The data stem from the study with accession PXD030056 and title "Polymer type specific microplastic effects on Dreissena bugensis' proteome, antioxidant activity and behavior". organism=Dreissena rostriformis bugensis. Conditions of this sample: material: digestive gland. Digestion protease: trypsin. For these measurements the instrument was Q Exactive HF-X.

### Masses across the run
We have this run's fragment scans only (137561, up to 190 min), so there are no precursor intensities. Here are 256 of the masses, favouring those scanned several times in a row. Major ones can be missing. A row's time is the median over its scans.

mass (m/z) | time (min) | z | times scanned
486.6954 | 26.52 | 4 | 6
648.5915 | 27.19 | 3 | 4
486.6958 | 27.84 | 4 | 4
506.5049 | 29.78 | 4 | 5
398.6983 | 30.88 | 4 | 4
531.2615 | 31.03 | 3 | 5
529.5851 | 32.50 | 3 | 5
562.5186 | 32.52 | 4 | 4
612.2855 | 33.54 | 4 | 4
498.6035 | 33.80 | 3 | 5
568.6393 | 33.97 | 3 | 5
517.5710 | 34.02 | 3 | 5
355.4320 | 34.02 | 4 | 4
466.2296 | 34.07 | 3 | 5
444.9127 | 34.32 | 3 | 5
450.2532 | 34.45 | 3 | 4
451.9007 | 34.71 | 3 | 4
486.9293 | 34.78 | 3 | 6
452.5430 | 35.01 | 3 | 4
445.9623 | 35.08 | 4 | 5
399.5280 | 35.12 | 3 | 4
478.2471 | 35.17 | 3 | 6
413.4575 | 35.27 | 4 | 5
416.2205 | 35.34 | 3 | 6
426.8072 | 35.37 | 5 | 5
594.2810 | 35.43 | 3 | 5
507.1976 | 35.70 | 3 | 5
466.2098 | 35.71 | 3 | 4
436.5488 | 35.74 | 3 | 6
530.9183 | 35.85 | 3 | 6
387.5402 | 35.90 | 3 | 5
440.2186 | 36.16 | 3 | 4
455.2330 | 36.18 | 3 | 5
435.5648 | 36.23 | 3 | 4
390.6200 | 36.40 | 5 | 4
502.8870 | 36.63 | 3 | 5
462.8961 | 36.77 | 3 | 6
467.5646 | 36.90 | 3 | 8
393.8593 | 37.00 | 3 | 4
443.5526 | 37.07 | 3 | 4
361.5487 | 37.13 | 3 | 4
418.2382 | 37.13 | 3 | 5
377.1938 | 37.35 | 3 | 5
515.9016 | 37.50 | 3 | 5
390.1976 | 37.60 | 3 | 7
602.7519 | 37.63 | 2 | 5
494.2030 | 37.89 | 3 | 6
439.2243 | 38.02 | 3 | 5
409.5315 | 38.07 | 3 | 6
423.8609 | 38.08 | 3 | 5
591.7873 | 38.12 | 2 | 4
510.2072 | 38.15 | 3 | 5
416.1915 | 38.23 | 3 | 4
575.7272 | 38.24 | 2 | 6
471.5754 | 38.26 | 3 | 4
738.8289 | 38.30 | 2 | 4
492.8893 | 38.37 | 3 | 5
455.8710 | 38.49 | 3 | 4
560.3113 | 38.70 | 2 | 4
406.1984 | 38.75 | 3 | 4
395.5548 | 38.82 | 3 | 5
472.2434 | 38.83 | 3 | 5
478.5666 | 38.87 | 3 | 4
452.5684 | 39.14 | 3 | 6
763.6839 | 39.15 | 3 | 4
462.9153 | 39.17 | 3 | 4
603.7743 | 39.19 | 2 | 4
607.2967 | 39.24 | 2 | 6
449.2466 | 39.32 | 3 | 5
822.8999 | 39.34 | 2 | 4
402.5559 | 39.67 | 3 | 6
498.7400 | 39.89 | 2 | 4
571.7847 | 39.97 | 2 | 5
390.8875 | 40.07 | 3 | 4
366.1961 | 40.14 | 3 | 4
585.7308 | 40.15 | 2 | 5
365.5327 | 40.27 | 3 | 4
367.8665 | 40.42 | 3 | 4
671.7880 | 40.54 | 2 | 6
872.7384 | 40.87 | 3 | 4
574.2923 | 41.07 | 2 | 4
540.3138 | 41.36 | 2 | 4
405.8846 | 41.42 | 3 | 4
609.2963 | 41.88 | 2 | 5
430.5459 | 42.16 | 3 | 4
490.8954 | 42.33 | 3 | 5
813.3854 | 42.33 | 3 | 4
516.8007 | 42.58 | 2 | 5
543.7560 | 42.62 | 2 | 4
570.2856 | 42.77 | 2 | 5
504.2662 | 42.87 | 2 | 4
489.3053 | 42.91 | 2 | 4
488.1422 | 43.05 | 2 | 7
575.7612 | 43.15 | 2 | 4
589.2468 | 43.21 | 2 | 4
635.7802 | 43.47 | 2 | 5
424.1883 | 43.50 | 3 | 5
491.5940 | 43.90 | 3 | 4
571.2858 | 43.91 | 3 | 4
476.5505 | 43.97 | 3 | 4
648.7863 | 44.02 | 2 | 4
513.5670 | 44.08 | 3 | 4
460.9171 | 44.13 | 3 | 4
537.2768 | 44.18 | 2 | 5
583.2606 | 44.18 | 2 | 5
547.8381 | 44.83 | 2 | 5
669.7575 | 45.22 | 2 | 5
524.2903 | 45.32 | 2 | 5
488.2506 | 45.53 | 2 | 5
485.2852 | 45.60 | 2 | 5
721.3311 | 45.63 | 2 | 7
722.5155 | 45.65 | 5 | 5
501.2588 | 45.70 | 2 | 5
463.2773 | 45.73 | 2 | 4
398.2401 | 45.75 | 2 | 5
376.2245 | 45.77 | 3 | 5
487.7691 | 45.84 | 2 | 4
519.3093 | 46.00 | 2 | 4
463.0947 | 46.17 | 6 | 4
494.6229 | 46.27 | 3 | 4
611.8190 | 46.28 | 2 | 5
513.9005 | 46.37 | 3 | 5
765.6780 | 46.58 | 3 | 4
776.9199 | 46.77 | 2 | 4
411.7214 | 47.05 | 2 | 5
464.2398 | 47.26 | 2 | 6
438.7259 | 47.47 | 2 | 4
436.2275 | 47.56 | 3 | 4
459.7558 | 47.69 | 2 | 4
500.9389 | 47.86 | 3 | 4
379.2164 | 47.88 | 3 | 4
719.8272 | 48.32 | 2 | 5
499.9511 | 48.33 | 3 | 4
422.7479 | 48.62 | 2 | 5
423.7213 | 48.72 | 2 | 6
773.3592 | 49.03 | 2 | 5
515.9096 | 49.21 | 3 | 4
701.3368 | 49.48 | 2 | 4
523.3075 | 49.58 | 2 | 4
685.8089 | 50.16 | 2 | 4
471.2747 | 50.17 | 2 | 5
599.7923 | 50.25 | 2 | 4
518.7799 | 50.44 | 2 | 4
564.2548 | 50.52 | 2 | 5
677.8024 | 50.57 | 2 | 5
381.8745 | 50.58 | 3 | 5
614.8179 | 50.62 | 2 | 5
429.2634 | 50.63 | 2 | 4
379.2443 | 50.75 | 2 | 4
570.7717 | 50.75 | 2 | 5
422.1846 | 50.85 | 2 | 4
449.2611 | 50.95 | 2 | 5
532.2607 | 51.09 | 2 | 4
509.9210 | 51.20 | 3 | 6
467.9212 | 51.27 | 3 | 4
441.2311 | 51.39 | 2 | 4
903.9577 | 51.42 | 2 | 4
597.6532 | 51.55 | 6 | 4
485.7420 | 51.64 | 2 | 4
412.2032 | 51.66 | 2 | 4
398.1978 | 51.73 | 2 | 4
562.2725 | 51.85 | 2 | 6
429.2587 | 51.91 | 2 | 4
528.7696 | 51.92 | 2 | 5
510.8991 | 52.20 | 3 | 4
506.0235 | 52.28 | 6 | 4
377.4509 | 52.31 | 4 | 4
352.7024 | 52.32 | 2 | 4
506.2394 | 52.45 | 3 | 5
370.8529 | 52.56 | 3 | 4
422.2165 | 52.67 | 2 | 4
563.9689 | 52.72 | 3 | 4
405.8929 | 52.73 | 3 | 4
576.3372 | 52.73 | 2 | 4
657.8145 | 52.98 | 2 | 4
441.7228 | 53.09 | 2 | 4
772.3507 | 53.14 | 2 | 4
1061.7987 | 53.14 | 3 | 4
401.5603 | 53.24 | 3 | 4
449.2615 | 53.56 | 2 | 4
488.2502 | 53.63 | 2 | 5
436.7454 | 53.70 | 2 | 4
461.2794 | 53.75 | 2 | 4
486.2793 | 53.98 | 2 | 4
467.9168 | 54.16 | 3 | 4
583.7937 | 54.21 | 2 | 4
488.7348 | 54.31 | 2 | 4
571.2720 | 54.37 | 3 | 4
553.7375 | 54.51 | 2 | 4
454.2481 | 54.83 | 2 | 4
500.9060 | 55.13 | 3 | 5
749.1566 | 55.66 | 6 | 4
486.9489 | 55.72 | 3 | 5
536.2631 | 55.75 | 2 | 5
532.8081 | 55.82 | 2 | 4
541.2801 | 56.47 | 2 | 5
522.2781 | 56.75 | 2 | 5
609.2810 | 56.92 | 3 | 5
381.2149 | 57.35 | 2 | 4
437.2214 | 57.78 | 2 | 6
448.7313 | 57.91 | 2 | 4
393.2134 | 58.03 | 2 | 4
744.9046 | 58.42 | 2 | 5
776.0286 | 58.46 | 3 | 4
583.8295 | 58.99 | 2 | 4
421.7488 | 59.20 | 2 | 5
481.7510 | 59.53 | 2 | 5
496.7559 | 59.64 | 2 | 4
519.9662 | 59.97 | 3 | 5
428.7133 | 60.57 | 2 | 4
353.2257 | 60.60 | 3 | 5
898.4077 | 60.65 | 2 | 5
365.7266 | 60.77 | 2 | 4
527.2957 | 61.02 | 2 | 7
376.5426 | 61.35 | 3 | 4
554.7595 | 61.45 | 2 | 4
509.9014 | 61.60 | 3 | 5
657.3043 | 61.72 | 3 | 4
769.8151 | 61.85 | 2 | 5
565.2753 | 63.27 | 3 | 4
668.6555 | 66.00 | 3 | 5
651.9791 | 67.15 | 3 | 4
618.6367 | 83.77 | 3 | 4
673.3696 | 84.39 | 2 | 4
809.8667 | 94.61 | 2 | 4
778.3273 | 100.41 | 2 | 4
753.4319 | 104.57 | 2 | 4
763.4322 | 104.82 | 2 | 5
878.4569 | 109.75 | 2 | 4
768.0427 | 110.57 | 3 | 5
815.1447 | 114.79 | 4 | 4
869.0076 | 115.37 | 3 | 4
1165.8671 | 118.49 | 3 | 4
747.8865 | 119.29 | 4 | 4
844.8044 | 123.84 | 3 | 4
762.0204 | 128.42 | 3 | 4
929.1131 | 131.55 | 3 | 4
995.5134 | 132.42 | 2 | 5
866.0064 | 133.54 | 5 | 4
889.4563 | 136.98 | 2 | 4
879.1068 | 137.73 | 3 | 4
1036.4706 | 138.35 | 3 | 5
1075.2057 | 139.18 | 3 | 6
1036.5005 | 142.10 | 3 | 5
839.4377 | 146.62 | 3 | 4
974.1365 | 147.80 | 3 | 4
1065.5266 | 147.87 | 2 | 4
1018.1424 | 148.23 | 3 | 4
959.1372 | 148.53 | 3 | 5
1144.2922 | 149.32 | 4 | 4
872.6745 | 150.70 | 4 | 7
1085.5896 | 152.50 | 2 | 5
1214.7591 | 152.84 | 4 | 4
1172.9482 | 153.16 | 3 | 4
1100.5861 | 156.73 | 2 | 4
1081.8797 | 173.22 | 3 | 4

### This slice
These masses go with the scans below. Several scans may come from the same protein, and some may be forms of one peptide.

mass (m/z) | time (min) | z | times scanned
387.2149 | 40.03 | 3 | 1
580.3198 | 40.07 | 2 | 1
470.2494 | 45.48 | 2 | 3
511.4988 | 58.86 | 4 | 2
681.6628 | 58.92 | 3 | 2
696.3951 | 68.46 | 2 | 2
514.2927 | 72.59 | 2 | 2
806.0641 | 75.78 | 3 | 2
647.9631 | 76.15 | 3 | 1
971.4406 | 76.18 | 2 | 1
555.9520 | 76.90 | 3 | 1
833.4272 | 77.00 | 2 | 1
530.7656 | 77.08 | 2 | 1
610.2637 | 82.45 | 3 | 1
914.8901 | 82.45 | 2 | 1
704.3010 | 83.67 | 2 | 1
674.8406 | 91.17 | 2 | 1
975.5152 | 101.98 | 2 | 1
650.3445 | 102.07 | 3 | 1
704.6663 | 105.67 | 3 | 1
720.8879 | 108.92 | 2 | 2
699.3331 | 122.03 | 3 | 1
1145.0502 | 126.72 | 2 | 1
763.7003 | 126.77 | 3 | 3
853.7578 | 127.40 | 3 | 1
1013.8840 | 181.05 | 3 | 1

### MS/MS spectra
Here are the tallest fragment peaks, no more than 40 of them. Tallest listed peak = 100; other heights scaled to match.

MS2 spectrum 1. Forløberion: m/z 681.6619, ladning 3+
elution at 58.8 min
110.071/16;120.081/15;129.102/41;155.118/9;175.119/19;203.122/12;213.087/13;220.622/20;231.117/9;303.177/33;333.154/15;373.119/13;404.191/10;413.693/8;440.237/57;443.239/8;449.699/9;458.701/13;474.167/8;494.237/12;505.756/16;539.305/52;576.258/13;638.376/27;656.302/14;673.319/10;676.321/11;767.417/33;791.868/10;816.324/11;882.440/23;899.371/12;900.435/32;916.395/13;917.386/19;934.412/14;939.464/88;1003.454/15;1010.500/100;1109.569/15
Fragment assignments: y1 +R (175.119); y3 +GA (303.177); y4 +H (440.237); y4 2+ (220.622); y5 +V (539.305); y6 +V (638.376); y7 +E (767.417); y8 +D (882.440); y9 +G (939.464); y10 +A (1010.500); y10 2+ (505.756); y11 +V (1109.569); y15 2+ (791.868); b3 +QGF (333.154); b8 (934.412); b4-H2O (443.239); b6-NH3 (656.302); b8-H2O (916.395); b8-NH3 (917.386); b8-H2O 2+ (458.701); internal PD (213.087); internal PDC[Carbamidomethyl] (373.119); internal PDC[Carbamidomethyl]T (474.167); imm. H (110.071); imm. F (120.081)
Candidate peptides: {"QGFKPDC[Carbamidomethyl]TVAGDEVVHGAR": 0.99}
From: Phosphonoacetaldehyde hydrolase (DPMN_185244, A0A9D4I862, Dreissena polymorpha)

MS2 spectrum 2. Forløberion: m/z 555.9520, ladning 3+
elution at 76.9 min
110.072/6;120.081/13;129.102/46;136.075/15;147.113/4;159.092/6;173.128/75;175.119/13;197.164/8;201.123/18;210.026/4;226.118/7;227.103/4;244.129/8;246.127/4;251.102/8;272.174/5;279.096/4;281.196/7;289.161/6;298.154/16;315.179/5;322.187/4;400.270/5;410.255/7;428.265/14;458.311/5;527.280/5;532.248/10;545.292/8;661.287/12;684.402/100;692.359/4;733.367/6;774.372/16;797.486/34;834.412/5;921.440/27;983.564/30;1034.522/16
Fragment assignments: y1 +R (175.119); y2 +N (289.161); y4 +NE (532.248); y5 +E (661.287); y6 +L (774.372); y7 +F (921.440); y8 +L (1034.522); y12 2+ (733.367); b2 +SL (201.123); a2 (173.128); imm. F (120.081)
Candidate peptides: {"SLSTDKLFLENENR": 0.99}
From: Mitochondria-eating protein (DPMN_113029, A0A9D4QR75, Dreissena polymorpha)

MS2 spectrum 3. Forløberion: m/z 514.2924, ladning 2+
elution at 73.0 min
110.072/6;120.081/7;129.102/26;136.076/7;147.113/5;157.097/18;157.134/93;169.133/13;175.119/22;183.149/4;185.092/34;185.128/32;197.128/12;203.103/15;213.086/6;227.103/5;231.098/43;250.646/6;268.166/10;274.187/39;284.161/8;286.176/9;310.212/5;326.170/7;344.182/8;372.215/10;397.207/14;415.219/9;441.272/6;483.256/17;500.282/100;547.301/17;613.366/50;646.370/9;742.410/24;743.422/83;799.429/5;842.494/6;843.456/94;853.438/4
Fragment assignments: y1 +R (175.119); y2 +V (274.187); y4 +PE (500.282); y4 2+ (250.646); y5 +I (613.366); y6 +E (742.410); y7 +T (843.456); b2 +AI (185.128); b3 +T (286.176); b4 +E (415.219); y4-NH3 (483.256); b3-H2O (268.166); b4-H2O (397.207); a2 (157.134); internal TE-CO (203.103); internal TE-H2O (213.086); internal PE (227.103); internal TE (231.098); internal PEV (326.170); internal ITE (344.182)
Candidate peptides: {"AITEIPEVR": 0.99}
From: Phosphonoacetaldehyde hydrolase (DPMN_185244, A0A9D4I862, Dreissena polymorpha)

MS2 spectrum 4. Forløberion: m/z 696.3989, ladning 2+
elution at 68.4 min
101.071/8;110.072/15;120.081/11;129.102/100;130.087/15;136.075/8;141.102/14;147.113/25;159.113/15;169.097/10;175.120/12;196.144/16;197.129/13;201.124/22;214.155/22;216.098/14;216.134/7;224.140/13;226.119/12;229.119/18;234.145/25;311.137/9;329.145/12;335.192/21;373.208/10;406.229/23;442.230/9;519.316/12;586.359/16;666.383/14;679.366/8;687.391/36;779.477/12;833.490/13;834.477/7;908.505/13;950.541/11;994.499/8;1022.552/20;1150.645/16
Fragment assignments: y1 +K (147.113); y2 +S (234.145); y3 +T (335.192); y4 +A (406.229); y5 +I (519.316); y6 +F (666.383); y8 +EL (908.505); y9 +N (1022.552); y10 +K (1150.645); y1-H2O (129.102); y1-NH3 (130.087); y2-H2O (216.134); b2-H2O (224.140); a1 (101.071); a2 (214.155); prec-H2O 2+ (687.391); internal IATS (373.208); imm. F (120.081)
Candidate peptides: {"QLKNELFIATSK": 0.99}
From: Mitochondria-eating protein (DPMN_113029, A0A9D4QR75, Dreissena polymorpha)

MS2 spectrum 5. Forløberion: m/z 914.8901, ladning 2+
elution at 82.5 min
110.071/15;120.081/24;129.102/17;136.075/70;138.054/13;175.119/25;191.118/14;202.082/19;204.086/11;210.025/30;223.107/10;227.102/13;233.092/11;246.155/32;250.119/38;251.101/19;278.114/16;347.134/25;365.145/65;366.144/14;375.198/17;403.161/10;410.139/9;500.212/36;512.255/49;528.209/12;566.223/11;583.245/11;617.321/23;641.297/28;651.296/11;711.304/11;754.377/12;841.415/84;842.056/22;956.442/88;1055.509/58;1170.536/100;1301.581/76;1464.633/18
Fragment assignments: y1 +R (175.119); y2 +A (246.155); y3 +E (375.198); y4 +H (512.255); y5 +E (641.297); y6 +L (754.377); y7 +S (841.415); y8 +D (956.442); y9 +V (1055.509); y10 +D (1170.536); y11 +M (1301.581); y11 2+ (651.296); y12 +Y (1464.633); b2 +YS (251.101); b3 +N (365.145); b4 +Y (528.209); b2-H2O (233.092); b3-H2O (347.134); a2 (223.107); a4 (500.212); internal SN (202.082); internal NY-CO (250.119); internal NY (278.114); internal YMD (410.139); imm. H (110.071); imm. Y (136.075)
Candidate peptides: {"YSNYMDVDSLEHEAR": 0.99}
From: Phosphonoacetaldehyde hydrolase (DPMN_185244, A0A9D4I862, Dreissena polymorpha)

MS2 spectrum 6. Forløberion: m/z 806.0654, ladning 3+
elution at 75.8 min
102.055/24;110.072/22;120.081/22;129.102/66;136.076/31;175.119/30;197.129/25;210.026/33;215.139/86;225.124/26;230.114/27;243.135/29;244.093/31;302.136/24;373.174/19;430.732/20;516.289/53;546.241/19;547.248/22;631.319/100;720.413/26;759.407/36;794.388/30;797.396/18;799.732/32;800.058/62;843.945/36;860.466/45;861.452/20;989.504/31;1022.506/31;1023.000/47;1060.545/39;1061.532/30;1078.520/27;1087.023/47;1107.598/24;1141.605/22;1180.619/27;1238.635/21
Fragment assignments: y1 +R (175.119); y4 +QVN (516.289); y5 +D (631.319); y6 +K (759.407); y7 +T (860.466); y7 2+ (430.732); y8 +E (989.504); y9 +A (1060.545); y14 2+ (843.945); y17 2+ +NQD (1022.506); y18 2+ +E (1087.023); b2 +EL (243.135); y18-NH3 2+ (1078.520); b2-H2O (225.124); a1 (102.055); a2 (215.139); prec-H2O 3+ (799.732); prec-NH3 3+ (800.058); internal EN (244.093); internal AET (302.136); y17 2+ iso1 (1023.000)
Candidate peptides: {"ELENQDLRDELAETKDQVNR via the M+1 peak": 0.99}
From: Mitochondria-eating protein (DPMN_113029, A0A9D4QR75, Dreissena polymorpha)

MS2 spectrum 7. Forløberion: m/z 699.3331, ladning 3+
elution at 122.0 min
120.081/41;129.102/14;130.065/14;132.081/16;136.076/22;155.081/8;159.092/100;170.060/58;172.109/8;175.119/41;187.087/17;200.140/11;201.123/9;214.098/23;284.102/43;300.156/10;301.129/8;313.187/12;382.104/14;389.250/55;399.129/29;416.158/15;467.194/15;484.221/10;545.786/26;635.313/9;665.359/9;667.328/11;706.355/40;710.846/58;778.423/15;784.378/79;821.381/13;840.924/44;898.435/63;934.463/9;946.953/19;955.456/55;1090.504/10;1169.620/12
Fragment assignments: y1 +R (175.119); y3 +TL (389.250); y5 +MD (635.313); y6 +A (706.355); y7 +D (821.381); y8 +L (934.463); y9 2+ +R (545.786); y11 2+ +QD (667.328); y12 2+ +S (710.846); y13 2+ +F (784.378); y14 2+ +L (840.924); y15 2+ +D (898.435); y16 2+ +N (955.456); b2 +WN (301.129); b3 +D (416.158); b2-NH3 (284.102); b3-NH3 (399.129); internal LDA (300.156); imm. F (120.081); imm. W (159.092)
Candidate peptides: {"WNDLFSQDRLDAMDTLR": 0.99}
From: Mitochondria-eating protein (DPMN_113029, A0A9D4QR75, Dreissena polymorpha)

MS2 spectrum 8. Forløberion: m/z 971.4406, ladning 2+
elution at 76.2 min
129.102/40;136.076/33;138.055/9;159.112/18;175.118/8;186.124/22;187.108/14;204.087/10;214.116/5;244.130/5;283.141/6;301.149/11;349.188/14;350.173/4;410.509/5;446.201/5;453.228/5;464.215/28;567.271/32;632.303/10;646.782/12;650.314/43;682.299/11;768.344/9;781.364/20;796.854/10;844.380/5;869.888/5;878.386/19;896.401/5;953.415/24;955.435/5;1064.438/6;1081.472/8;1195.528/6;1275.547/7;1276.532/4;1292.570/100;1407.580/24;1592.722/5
Fragment assignments: y1 +R (175.118); y3 +MF (453.228); y4 +N (567.271); y5 +D (682.299); y6 +V (781.364); y7 +D (896.401); y8 +G (953.415); y9 +Q (1081.472); y10 +N (1195.528); y11 +P (1292.570); y11 2+ (646.782); y12 +D (1407.580); y13 2+ +K (768.344); y14 +G (1592.722); y14 2+ (796.854); y15 2+ +Y (878.386); b2 +SV (187.108); b3 +Y (350.173); b6 +GKD (650.314); y9-NH3 (1064.438); y11-NH3 (1275.547); y15-NH3 2+ (869.888); b6-H2O (632.303); b8-NH3 (844.380); a2 (159.112); internal GK (186.124); internal KD (244.130); internal GKD (301.149); internal YGK (349.188); internal YGKD (464.215); imm. Y (136.076)
Candidate peptides: {"SVYGKDPNQGDVDNMFR": 0.99}
From: Phosphonoacetaldehyde hydrolase (DPMN_185244, A0A9D4I862, Dreissena polymorpha)

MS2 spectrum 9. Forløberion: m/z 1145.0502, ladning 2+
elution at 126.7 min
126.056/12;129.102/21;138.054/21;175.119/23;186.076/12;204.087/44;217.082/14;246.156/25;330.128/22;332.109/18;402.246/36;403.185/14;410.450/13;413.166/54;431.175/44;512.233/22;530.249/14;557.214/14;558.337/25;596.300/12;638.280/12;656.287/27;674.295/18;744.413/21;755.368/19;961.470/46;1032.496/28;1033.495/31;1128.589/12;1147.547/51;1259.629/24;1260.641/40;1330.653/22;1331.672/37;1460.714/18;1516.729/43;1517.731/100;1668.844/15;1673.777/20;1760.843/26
Fragment assignments: y1 +R (175.119); y2 +A (246.156); y4 +GV (402.246); y6 +GV (558.337); y7 +W (744.413); y9 +GC[Carbamidomethyl] (961.470); y10 +A (1032.496); y12 +LN (1259.629); y13 +A (1330.653); y15 +GE (1516.729); b3 +VDD (330.128); b4 +T (431.175); b5 +V (530.249); b7 +SG (674.295); b4-H2O (413.166); b5-H2O (512.233); b7-H2O (656.287); b8-H2O (755.368); internal DT (217.082); internal DDT (332.109); y10 iso1 (1033.495)
Candidate peptides: {"VDDTVSGVGEALNAGC[Carbamidomethyl]WGVGVAR": 0.99}
From: Phosphonoacetaldehyde hydrolase (DPMN_185244, A0A9D4I862, Dreissena polymorpha)

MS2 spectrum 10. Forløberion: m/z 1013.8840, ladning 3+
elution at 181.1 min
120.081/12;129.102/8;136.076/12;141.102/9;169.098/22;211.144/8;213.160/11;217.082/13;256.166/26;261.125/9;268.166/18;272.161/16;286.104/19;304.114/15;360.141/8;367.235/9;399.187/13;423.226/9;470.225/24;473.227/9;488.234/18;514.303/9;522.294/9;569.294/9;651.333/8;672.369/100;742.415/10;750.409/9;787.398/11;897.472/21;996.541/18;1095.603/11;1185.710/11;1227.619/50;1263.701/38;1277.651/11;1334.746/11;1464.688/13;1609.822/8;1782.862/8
Fragment assignments: y3 +FEK (423.226); y4 +V (522.294); y5 +E (651.333); y6 +V (750.409); y7 +F (897.472); y8 +V (996.541); y9 +V (1095.603); y11 +PA (1263.701); y12 +A (1334.746); b3 +AAI (256.166); y1-H2O (129.102); internal PAV (268.166); internal PAVV (367.235); internal PAVVF (514.303); imm. F (120.081); imm. Y (136.076)
Candidate peptides: {"AAILDWSGTTADKYVIAPAVVFVEVFEK": 0.90}
From: Phosphonoacetaldehyde hydrolase (DPMN_185244, A0A9D4I862, Dreissena polymorpha)

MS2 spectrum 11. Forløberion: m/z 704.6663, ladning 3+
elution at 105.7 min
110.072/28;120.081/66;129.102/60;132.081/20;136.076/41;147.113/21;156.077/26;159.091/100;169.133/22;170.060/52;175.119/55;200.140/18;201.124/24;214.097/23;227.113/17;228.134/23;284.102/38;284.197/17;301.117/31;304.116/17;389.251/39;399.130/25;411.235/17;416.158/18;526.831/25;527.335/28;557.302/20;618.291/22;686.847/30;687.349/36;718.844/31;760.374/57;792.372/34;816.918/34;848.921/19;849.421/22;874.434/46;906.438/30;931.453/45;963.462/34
Against scan 7, the neutral mass is about 16.00 Da heavier. The peaks in common include scan 7's b3, y1 and y3. Shifted by that mass, divided by the ion's charge: that scan's y12 2+ to 718.844, y13 2+ to 792.372, y14 2+ to 848.921, y15 2+ to 906.438, y16 2+ to 963.462.
Fragment assignments: y1 +R (175.119); y3 +TL (389.251); y12 2+ (718.844); y13 2+ +F (792.372); y14 2+ +L (848.921); y15 2+ +D (906.438); y16 2+ +N (963.462); b3 +WND (416.158); y12-CH4SO 2+ (686.847); y14-CH4SO 2+ (816.918); y15-CH4SO 2+ (874.434); y16-CH4SO 2+ (931.453); b2-NH3 (284.102); b3-NH3 (399.130); imm. F (120.081); imm. W (159.091); y12-CH4SO 2+ iso1 (687.349); y14 2+ iso1 (849.421)
Candidate peptides: {"WNDLFSQDRLDAM[Oxidation]DTLR": 0.90}
From: Mitochondria-eating protein (DPMN_113029, A0A9D4QR75, Dreissena polymorpha)

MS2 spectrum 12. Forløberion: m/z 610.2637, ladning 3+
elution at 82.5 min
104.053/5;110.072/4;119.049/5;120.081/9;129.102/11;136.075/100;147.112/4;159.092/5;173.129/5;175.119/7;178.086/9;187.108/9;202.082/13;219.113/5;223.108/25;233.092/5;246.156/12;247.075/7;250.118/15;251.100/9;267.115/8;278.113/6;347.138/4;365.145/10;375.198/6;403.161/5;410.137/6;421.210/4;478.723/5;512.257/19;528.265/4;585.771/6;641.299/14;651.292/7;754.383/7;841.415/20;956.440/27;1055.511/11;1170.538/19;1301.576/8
The same neutral mass as scan 5, at another charge and at about the same time. Shared peaks include scan 5's y5, y6, y7, y8, y9, y10, y11 and y11 2+.
Fragment assignments: y1 +R (175.119); y2 +A (246.156); y3 +E (375.198); y4 +H (512.257); y5 +E (641.299); y6 +L (754.383); y7 +S (841.415); y7 2+ (421.210); y8 +D (956.440); y8 2+ (478.723); y9 +V (1055.511); y10 +D (1170.538); y10 2+ (585.771); y11 +M (1301.576); y11 2+ (651.292); b2 +YS (251.100); b3 +N (365.145); b2-H2O (233.092); b3-H2O (347.138); a2 (223.108); internal SN (202.082); internal MD (247.075); internal NY-CO (250.118); internal NY (278.113); internal YMD (410.137); imm. M (104.053); imm. H (110.072); imm. Y (136.075)
Candidate peptides: {"YSNYMDVDSLEHEAR": 0.99}
From: Phosphonoacetaldehyde hydrolase (DPMN_185244, A0A9D4I862, Dreissena polymorpha)

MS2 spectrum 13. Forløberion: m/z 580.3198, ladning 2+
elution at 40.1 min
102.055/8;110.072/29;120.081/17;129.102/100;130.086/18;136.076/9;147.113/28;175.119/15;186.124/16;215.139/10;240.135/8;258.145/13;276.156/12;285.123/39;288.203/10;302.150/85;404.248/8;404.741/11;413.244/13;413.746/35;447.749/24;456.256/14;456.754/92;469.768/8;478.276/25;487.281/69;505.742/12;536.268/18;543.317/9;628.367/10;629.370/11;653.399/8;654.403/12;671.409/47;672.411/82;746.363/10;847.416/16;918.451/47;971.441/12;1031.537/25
Fragment assignments: y1 +R (175.119); y2 +L (288.203); y6 (746.363); y7 +T (847.416); y8 +A (918.451); y9 +L (1031.537); imm. E (102.055)
Candidate peptides: {"KLATAEEELR": 0.90}
From: Mitochondria-eating protein (DPMN_113029, A0A9D4QR75, Dreissena polymorpha)

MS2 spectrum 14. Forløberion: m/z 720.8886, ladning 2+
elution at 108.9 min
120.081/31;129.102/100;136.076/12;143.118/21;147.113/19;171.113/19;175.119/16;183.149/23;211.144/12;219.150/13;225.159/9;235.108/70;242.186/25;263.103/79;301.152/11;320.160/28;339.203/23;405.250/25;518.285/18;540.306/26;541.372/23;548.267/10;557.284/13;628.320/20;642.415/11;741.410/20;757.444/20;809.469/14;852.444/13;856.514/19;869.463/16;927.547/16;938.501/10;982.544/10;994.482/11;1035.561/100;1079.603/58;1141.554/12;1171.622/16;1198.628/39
Fragment assignments: y1 +K (147.113); y4 +C[Carbamidomethyl]LH (557.284); y5 +A (628.320); y6 +L (741.410); y7 +Q (869.463); y8 +L (982.544); y9 +P (1079.603); y9 2+ (540.306); b2 +DF (263.103); y1-H2O (129.102); y7-NH3 (852.444); a2 (235.108); internal PLQ (339.203); imm. F (120.081)
Candidate peptides: {"DFVPLQLAC[Carbamidomethyl]LHK": 0.99}
From: Phosphonoacetaldehyde hydrolase (DPMN_185244, A0A9D4I862, Dreissena polymorpha)

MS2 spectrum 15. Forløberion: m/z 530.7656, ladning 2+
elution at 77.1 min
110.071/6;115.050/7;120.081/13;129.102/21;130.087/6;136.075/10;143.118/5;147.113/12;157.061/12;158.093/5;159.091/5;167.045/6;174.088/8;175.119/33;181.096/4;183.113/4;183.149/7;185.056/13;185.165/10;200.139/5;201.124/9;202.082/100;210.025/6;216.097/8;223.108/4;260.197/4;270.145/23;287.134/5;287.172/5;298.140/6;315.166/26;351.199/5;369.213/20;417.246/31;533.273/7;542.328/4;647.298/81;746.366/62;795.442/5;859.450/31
Fragment assignments: y1 +R (175.119); y3 +LE (417.246); y5 +DD (647.298); y6 +V (746.366); y7 +L (859.450); b2 +SN (202.082); b3 +L (315.166); y1-NH3 (158.093); y2-NH3 (287.134); b2-NH3 (185.056); b3-NH3 (298.140); a2 (174.088); a3 (287.172)
Candidate peptides: {"SNLVDDLER": 0.85}
From: Mitochondria-eating protein (DPMN_113029, A0A9D4QR75, Dreissena polymorpha)

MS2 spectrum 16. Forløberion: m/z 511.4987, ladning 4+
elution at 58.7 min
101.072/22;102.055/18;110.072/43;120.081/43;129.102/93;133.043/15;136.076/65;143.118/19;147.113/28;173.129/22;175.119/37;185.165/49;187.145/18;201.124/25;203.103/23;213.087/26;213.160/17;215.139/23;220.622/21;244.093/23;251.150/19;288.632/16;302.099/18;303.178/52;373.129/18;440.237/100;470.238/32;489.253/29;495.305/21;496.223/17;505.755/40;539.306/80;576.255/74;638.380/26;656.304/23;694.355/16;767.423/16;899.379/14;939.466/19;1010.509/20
Same neutral mass as scan 1, in a different charge state and at about the same time. Recurring here: scan 1's y4, y4 2+, y5, y6, y7, y9, y10 and y10 2+.
Fragment assignments: y1 +R (175.119); y3 +GA (303.178); y4 +H (440.237); y4 2+ (220.622); y5 +V (539.306); y6 +V (638.380); y7 +E (767.423); y9 +GD (939.466); y9 2+ (470.238); y10 +A (1010.509); y10 2+ (505.755); b6-NH3 (656.304); a1 (101.072); internal TV-CO (173.129); internal TV (201.124); internal PD (213.087); internal AGD (244.093); internal GDE (302.099); imm. E (102.055); imm. H (110.072); imm. F (120.081); imm. C(cam) (133.043)
Candidate peptides: {"QGFKPDC[Carbamidomethyl]TVAGDEVVHGAR": 0.90}
From: Phosphonoacetaldehyde hydrolase (DPMN_185244, A0A9D4I862, Dreissena polymorpha)

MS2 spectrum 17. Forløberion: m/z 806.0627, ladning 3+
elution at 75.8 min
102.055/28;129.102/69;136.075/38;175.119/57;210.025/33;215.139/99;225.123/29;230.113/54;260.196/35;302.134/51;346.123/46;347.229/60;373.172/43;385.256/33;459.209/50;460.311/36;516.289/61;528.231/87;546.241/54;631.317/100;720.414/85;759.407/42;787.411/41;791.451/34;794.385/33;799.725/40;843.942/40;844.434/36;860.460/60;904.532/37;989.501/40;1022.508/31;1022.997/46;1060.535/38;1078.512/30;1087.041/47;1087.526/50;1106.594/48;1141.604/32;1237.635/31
Fragment assignments: y1 +R (175.119); y4 +QVN (516.289); y5 +D (631.317); y6 +K (759.407); y7 +T (860.460); y8 +E (989.501); y9 +A (1060.535); y14 2+ (843.942); y17 2+ +NQD (1022.508); y18-NH3 2+ (1078.512); b2-H2O (225.123); a1 (102.055); a2 (215.139); prec-H2O 3+ (799.725); internal AET (302.134)
Candidate peptides: {"ELENQDLRDELAETKDQVNR via the M+1 peak": 0.95}
From: Mitochondria-eating protein (DPMN_113029, A0A9D4QR75, Dreissena polymorpha)

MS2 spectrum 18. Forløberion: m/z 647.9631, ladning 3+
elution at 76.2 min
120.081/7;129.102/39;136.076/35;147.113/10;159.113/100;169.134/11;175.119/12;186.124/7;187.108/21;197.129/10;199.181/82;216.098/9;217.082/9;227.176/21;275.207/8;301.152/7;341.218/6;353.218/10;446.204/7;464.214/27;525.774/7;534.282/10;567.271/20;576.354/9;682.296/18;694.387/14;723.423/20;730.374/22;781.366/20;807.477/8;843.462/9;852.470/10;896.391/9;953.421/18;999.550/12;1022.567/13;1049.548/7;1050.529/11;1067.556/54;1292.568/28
The same neutral mass as scan 8, at another charge and at about the same time. Recurring here: that scan's b2, y1, y4, y5, y6, y7, y8 and y11.
Fragment assignments: y1 +R (175.119); y4 +NMF (567.271); y5 +D (682.296); y6 +V (781.366); y7 +D (896.391); y8 +G (953.421); y11 +PNQ (1292.568); b2 +SV (187.108); a2 (159.113); internal GKD (301.152); internal YGKD (464.214); imm. F (120.081); imm. Y (136.076)
Candidate peptides: {"SVYGKDPNQGDVDNMFR": 0.99}
From: Phosphonoacetaldehyde hydrolase (DPMN_185244, A0A9D4I862, Dreissena polymorpha)

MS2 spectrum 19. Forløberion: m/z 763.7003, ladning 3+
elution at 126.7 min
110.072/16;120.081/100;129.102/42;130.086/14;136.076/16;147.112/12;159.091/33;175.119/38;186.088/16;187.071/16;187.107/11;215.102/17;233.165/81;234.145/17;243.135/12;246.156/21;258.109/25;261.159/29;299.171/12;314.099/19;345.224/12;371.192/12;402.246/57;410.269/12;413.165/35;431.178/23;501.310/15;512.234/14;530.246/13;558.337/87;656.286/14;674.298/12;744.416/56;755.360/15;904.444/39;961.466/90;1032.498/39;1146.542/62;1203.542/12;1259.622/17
The same neutral mass as scan 9, at another charge and at about the same time. Recurring here: that scan's y1, y2, y4, y6, y7, y9, y10 and y12.
Fragment assignments: y1 +R (175.119); y2 +A (246.156); y3 +V (345.224); y4 +G (402.246); y5 +V (501.310); y6 +G (558.337); y7 +W (744.416); y8 +C[Carbamidomethyl] (904.444); y9 +G (961.466); y10 +A (1032.498); y11 +N (1146.542); y12 +L (1259.622); b2 +VD (215.102); b4 +DT (431.178); b5 +V (530.246); b7 +SG (674.298); b4-H2O (413.165); b5-H2O (512.234); b7-H2O (656.286); b8-H2O (755.360); a2 (187.107); internal NA (186.088); internal GE (187.071); internal GEA (258.109); internal ALN (299.171); internal GEAL (371.192); imm. W (159.091)
Candidate peptides: {"VDDTVSGVGEALNAGC[Carbamidomethyl]WGVGVAR": 0.99}
From: Phosphonoacetaldehyde hydrolase (DPMN_185244, A0A9D4I862, Dreissena polymorpha)

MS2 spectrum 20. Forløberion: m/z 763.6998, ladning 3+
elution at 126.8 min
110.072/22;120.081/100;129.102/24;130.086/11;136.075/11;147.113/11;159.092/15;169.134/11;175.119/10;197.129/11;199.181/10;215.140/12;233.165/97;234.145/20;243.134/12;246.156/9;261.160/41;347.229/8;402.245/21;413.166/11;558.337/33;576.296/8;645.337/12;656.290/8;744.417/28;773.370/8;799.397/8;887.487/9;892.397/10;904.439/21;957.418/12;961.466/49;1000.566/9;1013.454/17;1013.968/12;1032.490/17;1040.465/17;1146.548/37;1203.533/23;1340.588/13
Same precursor as scan 19 and at about the same time. The peaks in common include scan 19's y1, y2, y4, y6, y7, y8, y9 and y11.
Fragment assignments: y1 +R (175.119); y2 +A (246.156); y4 +GV (402.245); y6 +GV (558.337); y7 +W (744.417); y8 +C[Carbamidomethyl] (904.439); y9 +G (961.466); y11 +NA (1146.548); b8 (773.370); y16-H2O 2+ (799.397); b4-H2O (413.166); b7-H2O (656.290); imm. W (159.092)
Candidate peptides: {"VDDTVSGVGEALNAGC[Carbamidomethyl]WGVGVAR": 0.90}
From: Phosphonoacetaldehyde hydrolase (DPMN_185244, A0A9D4I862, Dreissena polymorpha)

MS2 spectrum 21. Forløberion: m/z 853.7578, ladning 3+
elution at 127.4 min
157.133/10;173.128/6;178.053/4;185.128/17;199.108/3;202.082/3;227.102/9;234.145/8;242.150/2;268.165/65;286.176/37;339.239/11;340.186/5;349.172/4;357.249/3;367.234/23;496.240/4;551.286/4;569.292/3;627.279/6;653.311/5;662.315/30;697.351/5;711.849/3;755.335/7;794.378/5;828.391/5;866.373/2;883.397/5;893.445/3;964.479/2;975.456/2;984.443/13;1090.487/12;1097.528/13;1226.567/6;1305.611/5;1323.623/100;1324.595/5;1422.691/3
Fragment assignments: y4 (551.286); y6 +QD (794.378); y7 +V (893.445); y8 +A (964.479); b2 +SN (202.082)
Candidate peptides: {"SNLAITHTGPETLEEAVQDYVNR via the M+2 peak": 0.60}
From: Mitochondria-eating protein (DPMN_113029, A0A9D4QR75, Dreissena polymorpha), if the peptide is right

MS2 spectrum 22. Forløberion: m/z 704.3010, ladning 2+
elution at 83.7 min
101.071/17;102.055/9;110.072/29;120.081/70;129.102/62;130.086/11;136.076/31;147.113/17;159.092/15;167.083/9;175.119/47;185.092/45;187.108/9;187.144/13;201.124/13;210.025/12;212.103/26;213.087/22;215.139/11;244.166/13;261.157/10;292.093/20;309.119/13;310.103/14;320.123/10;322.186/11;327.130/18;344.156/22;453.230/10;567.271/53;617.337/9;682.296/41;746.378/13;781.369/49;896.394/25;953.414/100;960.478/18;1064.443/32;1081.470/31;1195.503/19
Against scan 8, the neutral mass is about 534.28 Da lighter. Shared peaks include that scan's y3, y4, y5, y6, y7, y8, y9 and y10.
Fragment assignments: y1 +R (175.119); y2 +F (322.186); y3 +M (453.230); y4 +N (567.271); y5 +D (682.296); y6 +V (781.369); y7 +D (896.394); y8 +G (953.414); y9 +Q (1081.470); y10 +N (1195.503); b2 +DP (213.087); b3 +N (327.130); y9-NH3 (1064.443); b3-H2O (309.119); b3-NH3 (310.103); a2 (185.092); internal PN (212.103); imm. Q (101.071); imm. F (120.081)
Candidate peptides: {"DPNQGDVDNMFR": 0.99}
From: Phosphonoacetaldehyde hydrolase (DPMN_185244, A0A9D4I862, Dreissena polymorpha)

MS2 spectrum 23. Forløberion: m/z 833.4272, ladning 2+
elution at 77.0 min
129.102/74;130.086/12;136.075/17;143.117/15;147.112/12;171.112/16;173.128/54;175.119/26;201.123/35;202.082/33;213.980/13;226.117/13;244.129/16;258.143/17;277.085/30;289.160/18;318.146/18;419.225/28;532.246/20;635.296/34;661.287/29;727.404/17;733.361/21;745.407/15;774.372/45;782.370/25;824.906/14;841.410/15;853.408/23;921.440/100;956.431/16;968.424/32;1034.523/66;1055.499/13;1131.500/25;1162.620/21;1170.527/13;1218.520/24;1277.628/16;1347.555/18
Same neutral mass as scan 2, in a different charge state and at about the same time. The peaks in common include scan 2's y1, y2, y4, y5, y6, y7, y8 and y12 2+.
Fragment assignments: y1 +R (175.119); y2 +N (289.160); y4 +NE (532.246); y5 +E (661.287); y6 +L (774.372); y7 +F (921.440); y8 +L (1034.523); y9 +K (1162.620); y12 2+ +STD (733.361); b2 +SL (201.123); b7 (745.407); a2 (173.128); prec-NH3 2+ (824.906); internal DK (244.129)
Candidate peptides: {"SLSTDKLFLENENR": 0.99}
From: Mitochondria-eating protein (DPMN_113029, A0A9D4QR75, Dreissena polymorpha)

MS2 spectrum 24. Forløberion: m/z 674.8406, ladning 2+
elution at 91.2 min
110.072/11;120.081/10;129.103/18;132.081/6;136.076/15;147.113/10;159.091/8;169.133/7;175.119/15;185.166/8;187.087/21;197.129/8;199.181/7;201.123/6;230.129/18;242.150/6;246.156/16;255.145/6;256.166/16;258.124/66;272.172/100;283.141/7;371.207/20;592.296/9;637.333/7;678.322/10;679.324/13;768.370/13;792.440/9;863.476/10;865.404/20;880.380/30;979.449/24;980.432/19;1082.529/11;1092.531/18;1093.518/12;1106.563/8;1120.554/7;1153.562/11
Fragment assignments: y1 +K (147.113); y6 (592.296); y7 +S (679.324); y8 +W (865.404); y9 +D (980.432); y10 +L (1093.518); b3 +AAI (256.166); y1-H2O (129.103); imm. W (159.091)
Candidate peptides: {"AAILDWSGTTADK": 0.99}
From: Phosphonoacetaldehyde hydrolase (DPMN_185244, A0A9D4I862, Dreissena polymorpha)

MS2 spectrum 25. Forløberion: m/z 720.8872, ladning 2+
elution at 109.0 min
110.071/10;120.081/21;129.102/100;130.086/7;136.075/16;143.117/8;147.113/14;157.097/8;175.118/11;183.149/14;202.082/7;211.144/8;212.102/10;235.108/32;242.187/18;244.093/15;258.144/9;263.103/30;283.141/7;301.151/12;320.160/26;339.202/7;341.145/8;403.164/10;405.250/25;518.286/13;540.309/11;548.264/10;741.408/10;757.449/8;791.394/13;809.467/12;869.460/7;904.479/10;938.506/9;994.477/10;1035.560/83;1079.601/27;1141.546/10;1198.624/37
The same precursor as scan 14 and at about the same time. The peaks in common include scan 14's b2, y1, y6, y7, y9 and y9 2+.
Fragment assignments: y1 +K (147.113); y6 (741.408); y7 +Q (869.460); y9 +PL (1079.601); y9 2+ (540.309); b2 +DF (263.103); y1-H2O (129.102); y1-NH3 (130.086); a2 (235.108); internal PLQ (339.202); imm. H (110.071); imm. F (120.081)
Candidate peptides: {"DFVPLQLAC[Carbamidomethyl]LHK": 0.90}
From: Phosphonoacetaldehyde hydrolase (DPMN_185244, A0A9D4I862, Dreissena polymorpha)

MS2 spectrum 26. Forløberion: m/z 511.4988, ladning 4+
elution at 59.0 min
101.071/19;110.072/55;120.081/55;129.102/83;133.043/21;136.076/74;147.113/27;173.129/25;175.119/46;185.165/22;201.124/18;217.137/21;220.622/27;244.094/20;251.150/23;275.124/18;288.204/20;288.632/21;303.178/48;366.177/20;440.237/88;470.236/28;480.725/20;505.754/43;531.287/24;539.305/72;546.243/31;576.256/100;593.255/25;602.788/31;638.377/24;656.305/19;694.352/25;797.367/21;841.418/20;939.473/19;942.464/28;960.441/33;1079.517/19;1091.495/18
The same precursor as scan 16 and at about the same time. The peaks in common include that scan's y3, y4, y4 2+, y5, y6, y9, y9 2+ and y10 2+.
Fragment assignments: y1 +R (175.119); y3 +GA (303.178); y4 +H (440.237); y4 2+ (220.622); y5 +V (539.305); y6 +V (638.377); y9 +GDE (939.473); y9 2+ (470.236); y10 2+ +A (505.754); b6-NH3 (656.305); a1 (101.071); internal TV-CO (173.129); internal TV (201.124); internal AGD (244.094); imm. H (110.072); imm. F (120.081); imm. C(cam) (133.043)
Candidate peptides: {"QGFKPDC[Carbamidomethyl]TVAGDEVVHGAR": 0.90}
From: Phosphonoacetaldehyde hydrolase (DPMN_185244, A0A9D4I862, Dreissena polymorpha)

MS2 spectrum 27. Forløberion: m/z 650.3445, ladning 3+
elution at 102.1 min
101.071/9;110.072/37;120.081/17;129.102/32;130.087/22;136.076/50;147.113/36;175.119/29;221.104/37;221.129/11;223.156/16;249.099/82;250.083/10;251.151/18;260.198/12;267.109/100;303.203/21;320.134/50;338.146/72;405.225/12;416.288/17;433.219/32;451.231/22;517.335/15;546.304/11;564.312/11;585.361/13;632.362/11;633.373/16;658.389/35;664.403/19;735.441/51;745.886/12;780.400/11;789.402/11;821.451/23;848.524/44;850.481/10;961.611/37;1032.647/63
Fragment assignments: y1 +K (147.113); y2 +I (260.198); y7 (658.389); y8 +Y (821.451); y1-H2O (129.102); y1-NH3 (130.087); imm. Q (101.071); imm. Y (136.076)
Candidate peptides: {"LLSVC[Carbamidomethyl]AQEGGLYGGANVIK": 0.60}
From: Mitochondria-eating protein (DPMN_113029, A0A9D4QR75, Dreissena polymorpha), if the peptide is right
Probably mixed in: EHALLAFTLGVK [z=2] - b2 (267.109); y3 (303.203); b3 (338.146); y4 (416.288); b4 (451.231); y5 (517.335); b5 (564.312); y6 (664.403); y7 (735.441); y8 (848.524); y9 (961.611); y10 (1032.647)

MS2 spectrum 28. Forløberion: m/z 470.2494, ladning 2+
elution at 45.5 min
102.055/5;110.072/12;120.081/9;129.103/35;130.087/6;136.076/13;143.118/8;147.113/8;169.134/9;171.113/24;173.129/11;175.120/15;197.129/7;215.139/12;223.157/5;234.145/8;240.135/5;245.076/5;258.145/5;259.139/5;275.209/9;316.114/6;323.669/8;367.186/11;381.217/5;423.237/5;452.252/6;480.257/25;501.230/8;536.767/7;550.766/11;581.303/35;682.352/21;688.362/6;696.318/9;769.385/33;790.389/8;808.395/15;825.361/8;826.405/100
Fragment assignments: y1 +R (175.120); y3 +FT (423.237); y4 +G (480.257); y5 +T (581.303); y6 +T (682.352); y7 +S (769.385); y8 +G (826.405); b2 +IG (171.113); b3 +S (258.145); y2-NH3 (259.139); y8-H2O (808.395); b3-H2O (240.135); a2 (143.118); imm. F (120.081)
Candidate peptides: {"IGSTTGFTR": 0.99}
From: Phosphonoacetaldehyde hydrolase (DPMN_185244, A0A9D4I862, Dreissena polymorpha)

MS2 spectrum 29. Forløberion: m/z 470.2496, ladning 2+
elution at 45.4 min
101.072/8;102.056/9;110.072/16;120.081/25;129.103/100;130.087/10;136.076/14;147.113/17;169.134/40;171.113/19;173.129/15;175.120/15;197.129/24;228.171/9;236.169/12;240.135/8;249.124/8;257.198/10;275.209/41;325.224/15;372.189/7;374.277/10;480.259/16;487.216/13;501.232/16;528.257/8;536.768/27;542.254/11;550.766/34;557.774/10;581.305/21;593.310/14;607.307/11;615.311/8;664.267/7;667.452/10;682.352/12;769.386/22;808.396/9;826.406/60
The same precursor as scan 28 and at about the same time. Shared peaks include scan 28's b2, y1, y4, y5, y6, y7 and y8.
Fragment assignments: y1 +R (175.120); y4 +GFT (480.259); y5 +T (581.305); y6 +T (682.352); y7 +S (769.386); y8 +G (826.406); b2 +IG (171.113); y8-H2O (808.396); b3-H2O (240.135); imm. F (120.081)
Candidate peptides: {"IGSTTGFTR": 0.99}
From: Phosphonoacetaldehyde hydrolase (DPMN_185244, A0A9D4I862, Dreissena polymorpha)

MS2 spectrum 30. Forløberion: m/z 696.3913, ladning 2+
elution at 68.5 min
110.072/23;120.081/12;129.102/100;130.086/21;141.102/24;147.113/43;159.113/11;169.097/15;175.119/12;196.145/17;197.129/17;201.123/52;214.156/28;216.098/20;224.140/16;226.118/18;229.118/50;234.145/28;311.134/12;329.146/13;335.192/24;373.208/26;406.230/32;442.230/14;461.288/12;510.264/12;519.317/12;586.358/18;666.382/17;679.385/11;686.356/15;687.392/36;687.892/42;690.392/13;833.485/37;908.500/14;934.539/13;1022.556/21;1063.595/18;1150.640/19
Same precursor as scan 4 and at about the same time. Recurring here: that scan's y2, y3, y4, y5, y6, y8, y9 and y10.
Fragment assignments: y1 +K (147.113); y2 +S (234.145); y3 +T (335.192); y4 +A (406.230); y5 +I (519.317); y6 +F (666.382); y8 +EL (908.500); y9 +N (1022.556); y10 +K (1150.640); y1-H2O (129.102); y1-NH3 (130.086); b2-H2O (224.140); a2 (214.156); prec-H2O 2+ (687.392); prec-NH3 2+ (687.892); internal IATS (373.208); imm. F (120.081)
Candidate peptides: {"QLKNELFIATSK": 0.90}
From: Mitochondria-eating protein (DPMN_113029, A0A9D4QR75, Dreissena polymorpha)

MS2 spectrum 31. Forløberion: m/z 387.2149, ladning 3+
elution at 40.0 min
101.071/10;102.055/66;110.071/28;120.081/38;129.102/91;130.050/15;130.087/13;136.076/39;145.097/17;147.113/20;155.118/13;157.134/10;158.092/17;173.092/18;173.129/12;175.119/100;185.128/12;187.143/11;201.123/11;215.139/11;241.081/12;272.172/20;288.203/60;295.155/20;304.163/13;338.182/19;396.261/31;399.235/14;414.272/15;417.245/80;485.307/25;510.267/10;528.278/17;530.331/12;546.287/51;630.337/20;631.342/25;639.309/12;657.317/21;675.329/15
Fragment assignments: y1 +R (175.119); y2 +L (288.203); y3 +E (417.245); y4 +E (546.287); y5 +E (675.329); b4 (414.272); b5 +A (485.307); y1-NH3 (158.092); y3-H2O (399.235); y4-H2O (528.278); y5-H2O (657.317); b4-H2O (396.261); internal AT-CO (145.097); internal LA-CO (157.134); internal AT (173.092); internal LA (185.128); imm. E (102.055)
Candidate peptides: {"KLATAEEELR": 0.99}
From: Mitochondria-eating protein (DPMN_113029, A0A9D4QR75, Dreissena polymorpha)

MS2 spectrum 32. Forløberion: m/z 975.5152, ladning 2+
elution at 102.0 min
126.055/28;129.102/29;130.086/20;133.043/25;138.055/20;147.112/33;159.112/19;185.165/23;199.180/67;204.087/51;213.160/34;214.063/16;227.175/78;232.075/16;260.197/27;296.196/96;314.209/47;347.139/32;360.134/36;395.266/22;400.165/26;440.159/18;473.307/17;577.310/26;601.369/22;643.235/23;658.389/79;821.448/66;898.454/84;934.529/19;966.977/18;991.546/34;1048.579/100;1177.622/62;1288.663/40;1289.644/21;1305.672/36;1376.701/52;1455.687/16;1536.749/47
Fragment assignments: y1 +K (147.112); y2 +I (260.197); y4 +NV (473.307); y6 +GA (601.369); y7 +G (658.389); y8 +Y (821.448); y9 +L (934.529); y10 +G (991.546); y11 +G (1048.579); y12 +E (1177.622); y13 +Q (1305.672); y14 +A (1376.701); y15 +C[Carbamidomethyl] (1536.749); b2 +LL (227.175); b3 +S (314.209); y1-H2O (129.102); y1-NH3 (130.086); y13-NH3 (1288.663); b3-H2O (296.196); b4-H2O (395.266); a2 (199.180); internal VI-CO (185.165); internal VI (213.160); internal C[Carbamidomethyl]A (232.075); internal SVC[Carbamidomethyl] (347.139); internal C[Carbamidomethyl]AQ (360.134); imm. C(cam) (133.043)
Candidate peptides: {"LLSVC[Carbamidomethyl]AQEGGLYGGANVIK via the M+1 peak": 0.99}
From: Mitochondria-eating protein (DPMN_113029, A0A9D4QR75, Dreissena polymorpha)

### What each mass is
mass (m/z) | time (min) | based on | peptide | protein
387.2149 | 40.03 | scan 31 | KLATAEEELR | Mitochondria-eating protein (A0A9D4QR75)
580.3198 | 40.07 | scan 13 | KLATAEEELR | Mitochondria-eating protein (A0A9D4QR75)
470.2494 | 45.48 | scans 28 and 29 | IGSTTGFTR | Phosphonoacetaldehyde hydrolase (A0A9D4I862)
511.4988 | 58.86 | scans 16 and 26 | QGFKPDC[Carbamidomethyl]TVAGDEVVHGAR | Phosphonoacetaldehyde hydrolase (A0A9D4I862)
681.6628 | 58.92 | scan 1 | QGFKPDC[Carbamidomethyl]TVAGDEVVHGAR | Phosphonoacetaldehyde hydrolase (A0A9D4I862)
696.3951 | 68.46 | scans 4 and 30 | QLKNELFIATSK | Mitochondria-eating protein (A0A9D4QR75)
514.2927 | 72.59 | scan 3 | AITEIPEVR | Phosphonoacetaldehyde hydrolase (A0A9D4I862)
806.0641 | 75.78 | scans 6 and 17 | ELENQDLRDELAETKDQVNR via the M+1 peak | Mitochondria-eating protein (A0A9D4QR75)
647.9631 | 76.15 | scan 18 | SVYGKDPNQGDVDNMFR | Phosphonoacetaldehyde hydrolase (A0A9D4I862)
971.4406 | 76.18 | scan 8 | SVYGKDPNQGDVDNMFR | Phosphonoacetaldehyde hydrolase (A0A9D4I862)
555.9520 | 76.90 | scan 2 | SLSTDKLFLENENR | Mitochondria-eating protein (A0A9D4QR75)
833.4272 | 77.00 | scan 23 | SLSTDKLFLENENR | Mitochondria-eating protein (A0A9D4QR75)
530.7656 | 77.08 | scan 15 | SNLVDDLER | Mitochondria-eating protein (A0A9D4QR75)
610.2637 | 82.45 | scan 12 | YSNYMDVDSLEHEAR | Phosphonoacetaldehyde hydrolase (A0A9D4I862)
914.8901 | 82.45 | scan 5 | YSNYMDVDSLEHEAR | Phosphonoacetaldehyde hydrolase (A0A9D4I862)
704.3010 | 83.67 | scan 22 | DPNQGDVDNMFR | Phosphonoacetaldehyde hydrolase (A0A9D4I862)
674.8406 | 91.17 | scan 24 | AAILDWSGTTADK | Phosphonoacetaldehyde hydrolase (A0A9D4I862)
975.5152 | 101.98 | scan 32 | LLSVC[Carbamidomethyl]AQEGGLYGGANVIK via the M+1 peak | Mitochondria-eating protein (A0A9D4QR75)
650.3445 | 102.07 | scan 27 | LLSVC[Carbamidomethyl]AQEGGLYGGANVIK (uncertain) | Mitochondria-eating protein (A0A9D4QR75), if the peptide is right
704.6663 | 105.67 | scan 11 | WNDLFSQDRLDAM[Oxidation]DTLR | Mitochondria-eating protein (A0A9D4QR75)
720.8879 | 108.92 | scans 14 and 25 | DFVPLQLAC[Carbamidomethyl]LHK | Phosphonoacetaldehyde hydrolase (A0A9D4I862)
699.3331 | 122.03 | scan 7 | WNDLFSQDRLDAMDTLR | Mitochondria-eating protein (A0A9D4QR75)
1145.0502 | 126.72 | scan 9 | VDDTVSGVGEALNAGC[Carbamidomethyl]WGVGVAR | Phosphonoacetaldehyde hydrolase (A0A9D4I862)
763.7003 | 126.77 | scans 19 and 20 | VDDTVSGVGEALNAGC[Carbamidomethyl]WGVGVAR | Phosphonoacetaldehyde hydrolase (A0A9D4I862)
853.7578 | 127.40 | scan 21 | SNLAITHTGPETLEEAVQDYVNR via the M+2 peak (uncertain) | Mitochondria-eating protein (A0A9D4QR75), if the peptide is right
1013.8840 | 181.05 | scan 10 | AAILDWSGTTADKYVIAPAVVFVEVFEK | Phosphonoacetaldehyde hydrolase (A0A9D4I862)

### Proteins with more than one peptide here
- Scans 1, 3, 5, 8, 9, 10, 12, 14, 16, 18, 19, 20, 22, 24, 25, 26, 28 and 29: 10 peptides of Phosphonoacetaldehyde hydrolase (DPMN_185244, A0A9D4I862, Dreissena polymorpha). These scans cover residues 17-44, 68-76, 81-109, 132-140, 153-171 and 195-232 of its 281 residues.
- Scans 2, 4, 6, 7, 11, 13, 15, 17, 23, 30, 31 and 32: 7 peptides of Mitochondria-eating protein (DPMN_113029, A0A9D4QR75, Dreissena polymorpha). These scans cover residues 18-36, 93-112, 116-129, 134-143, 224-232, 236-247 and 290-306 of its 688 residues. Scans 21 and 27 may belong here too.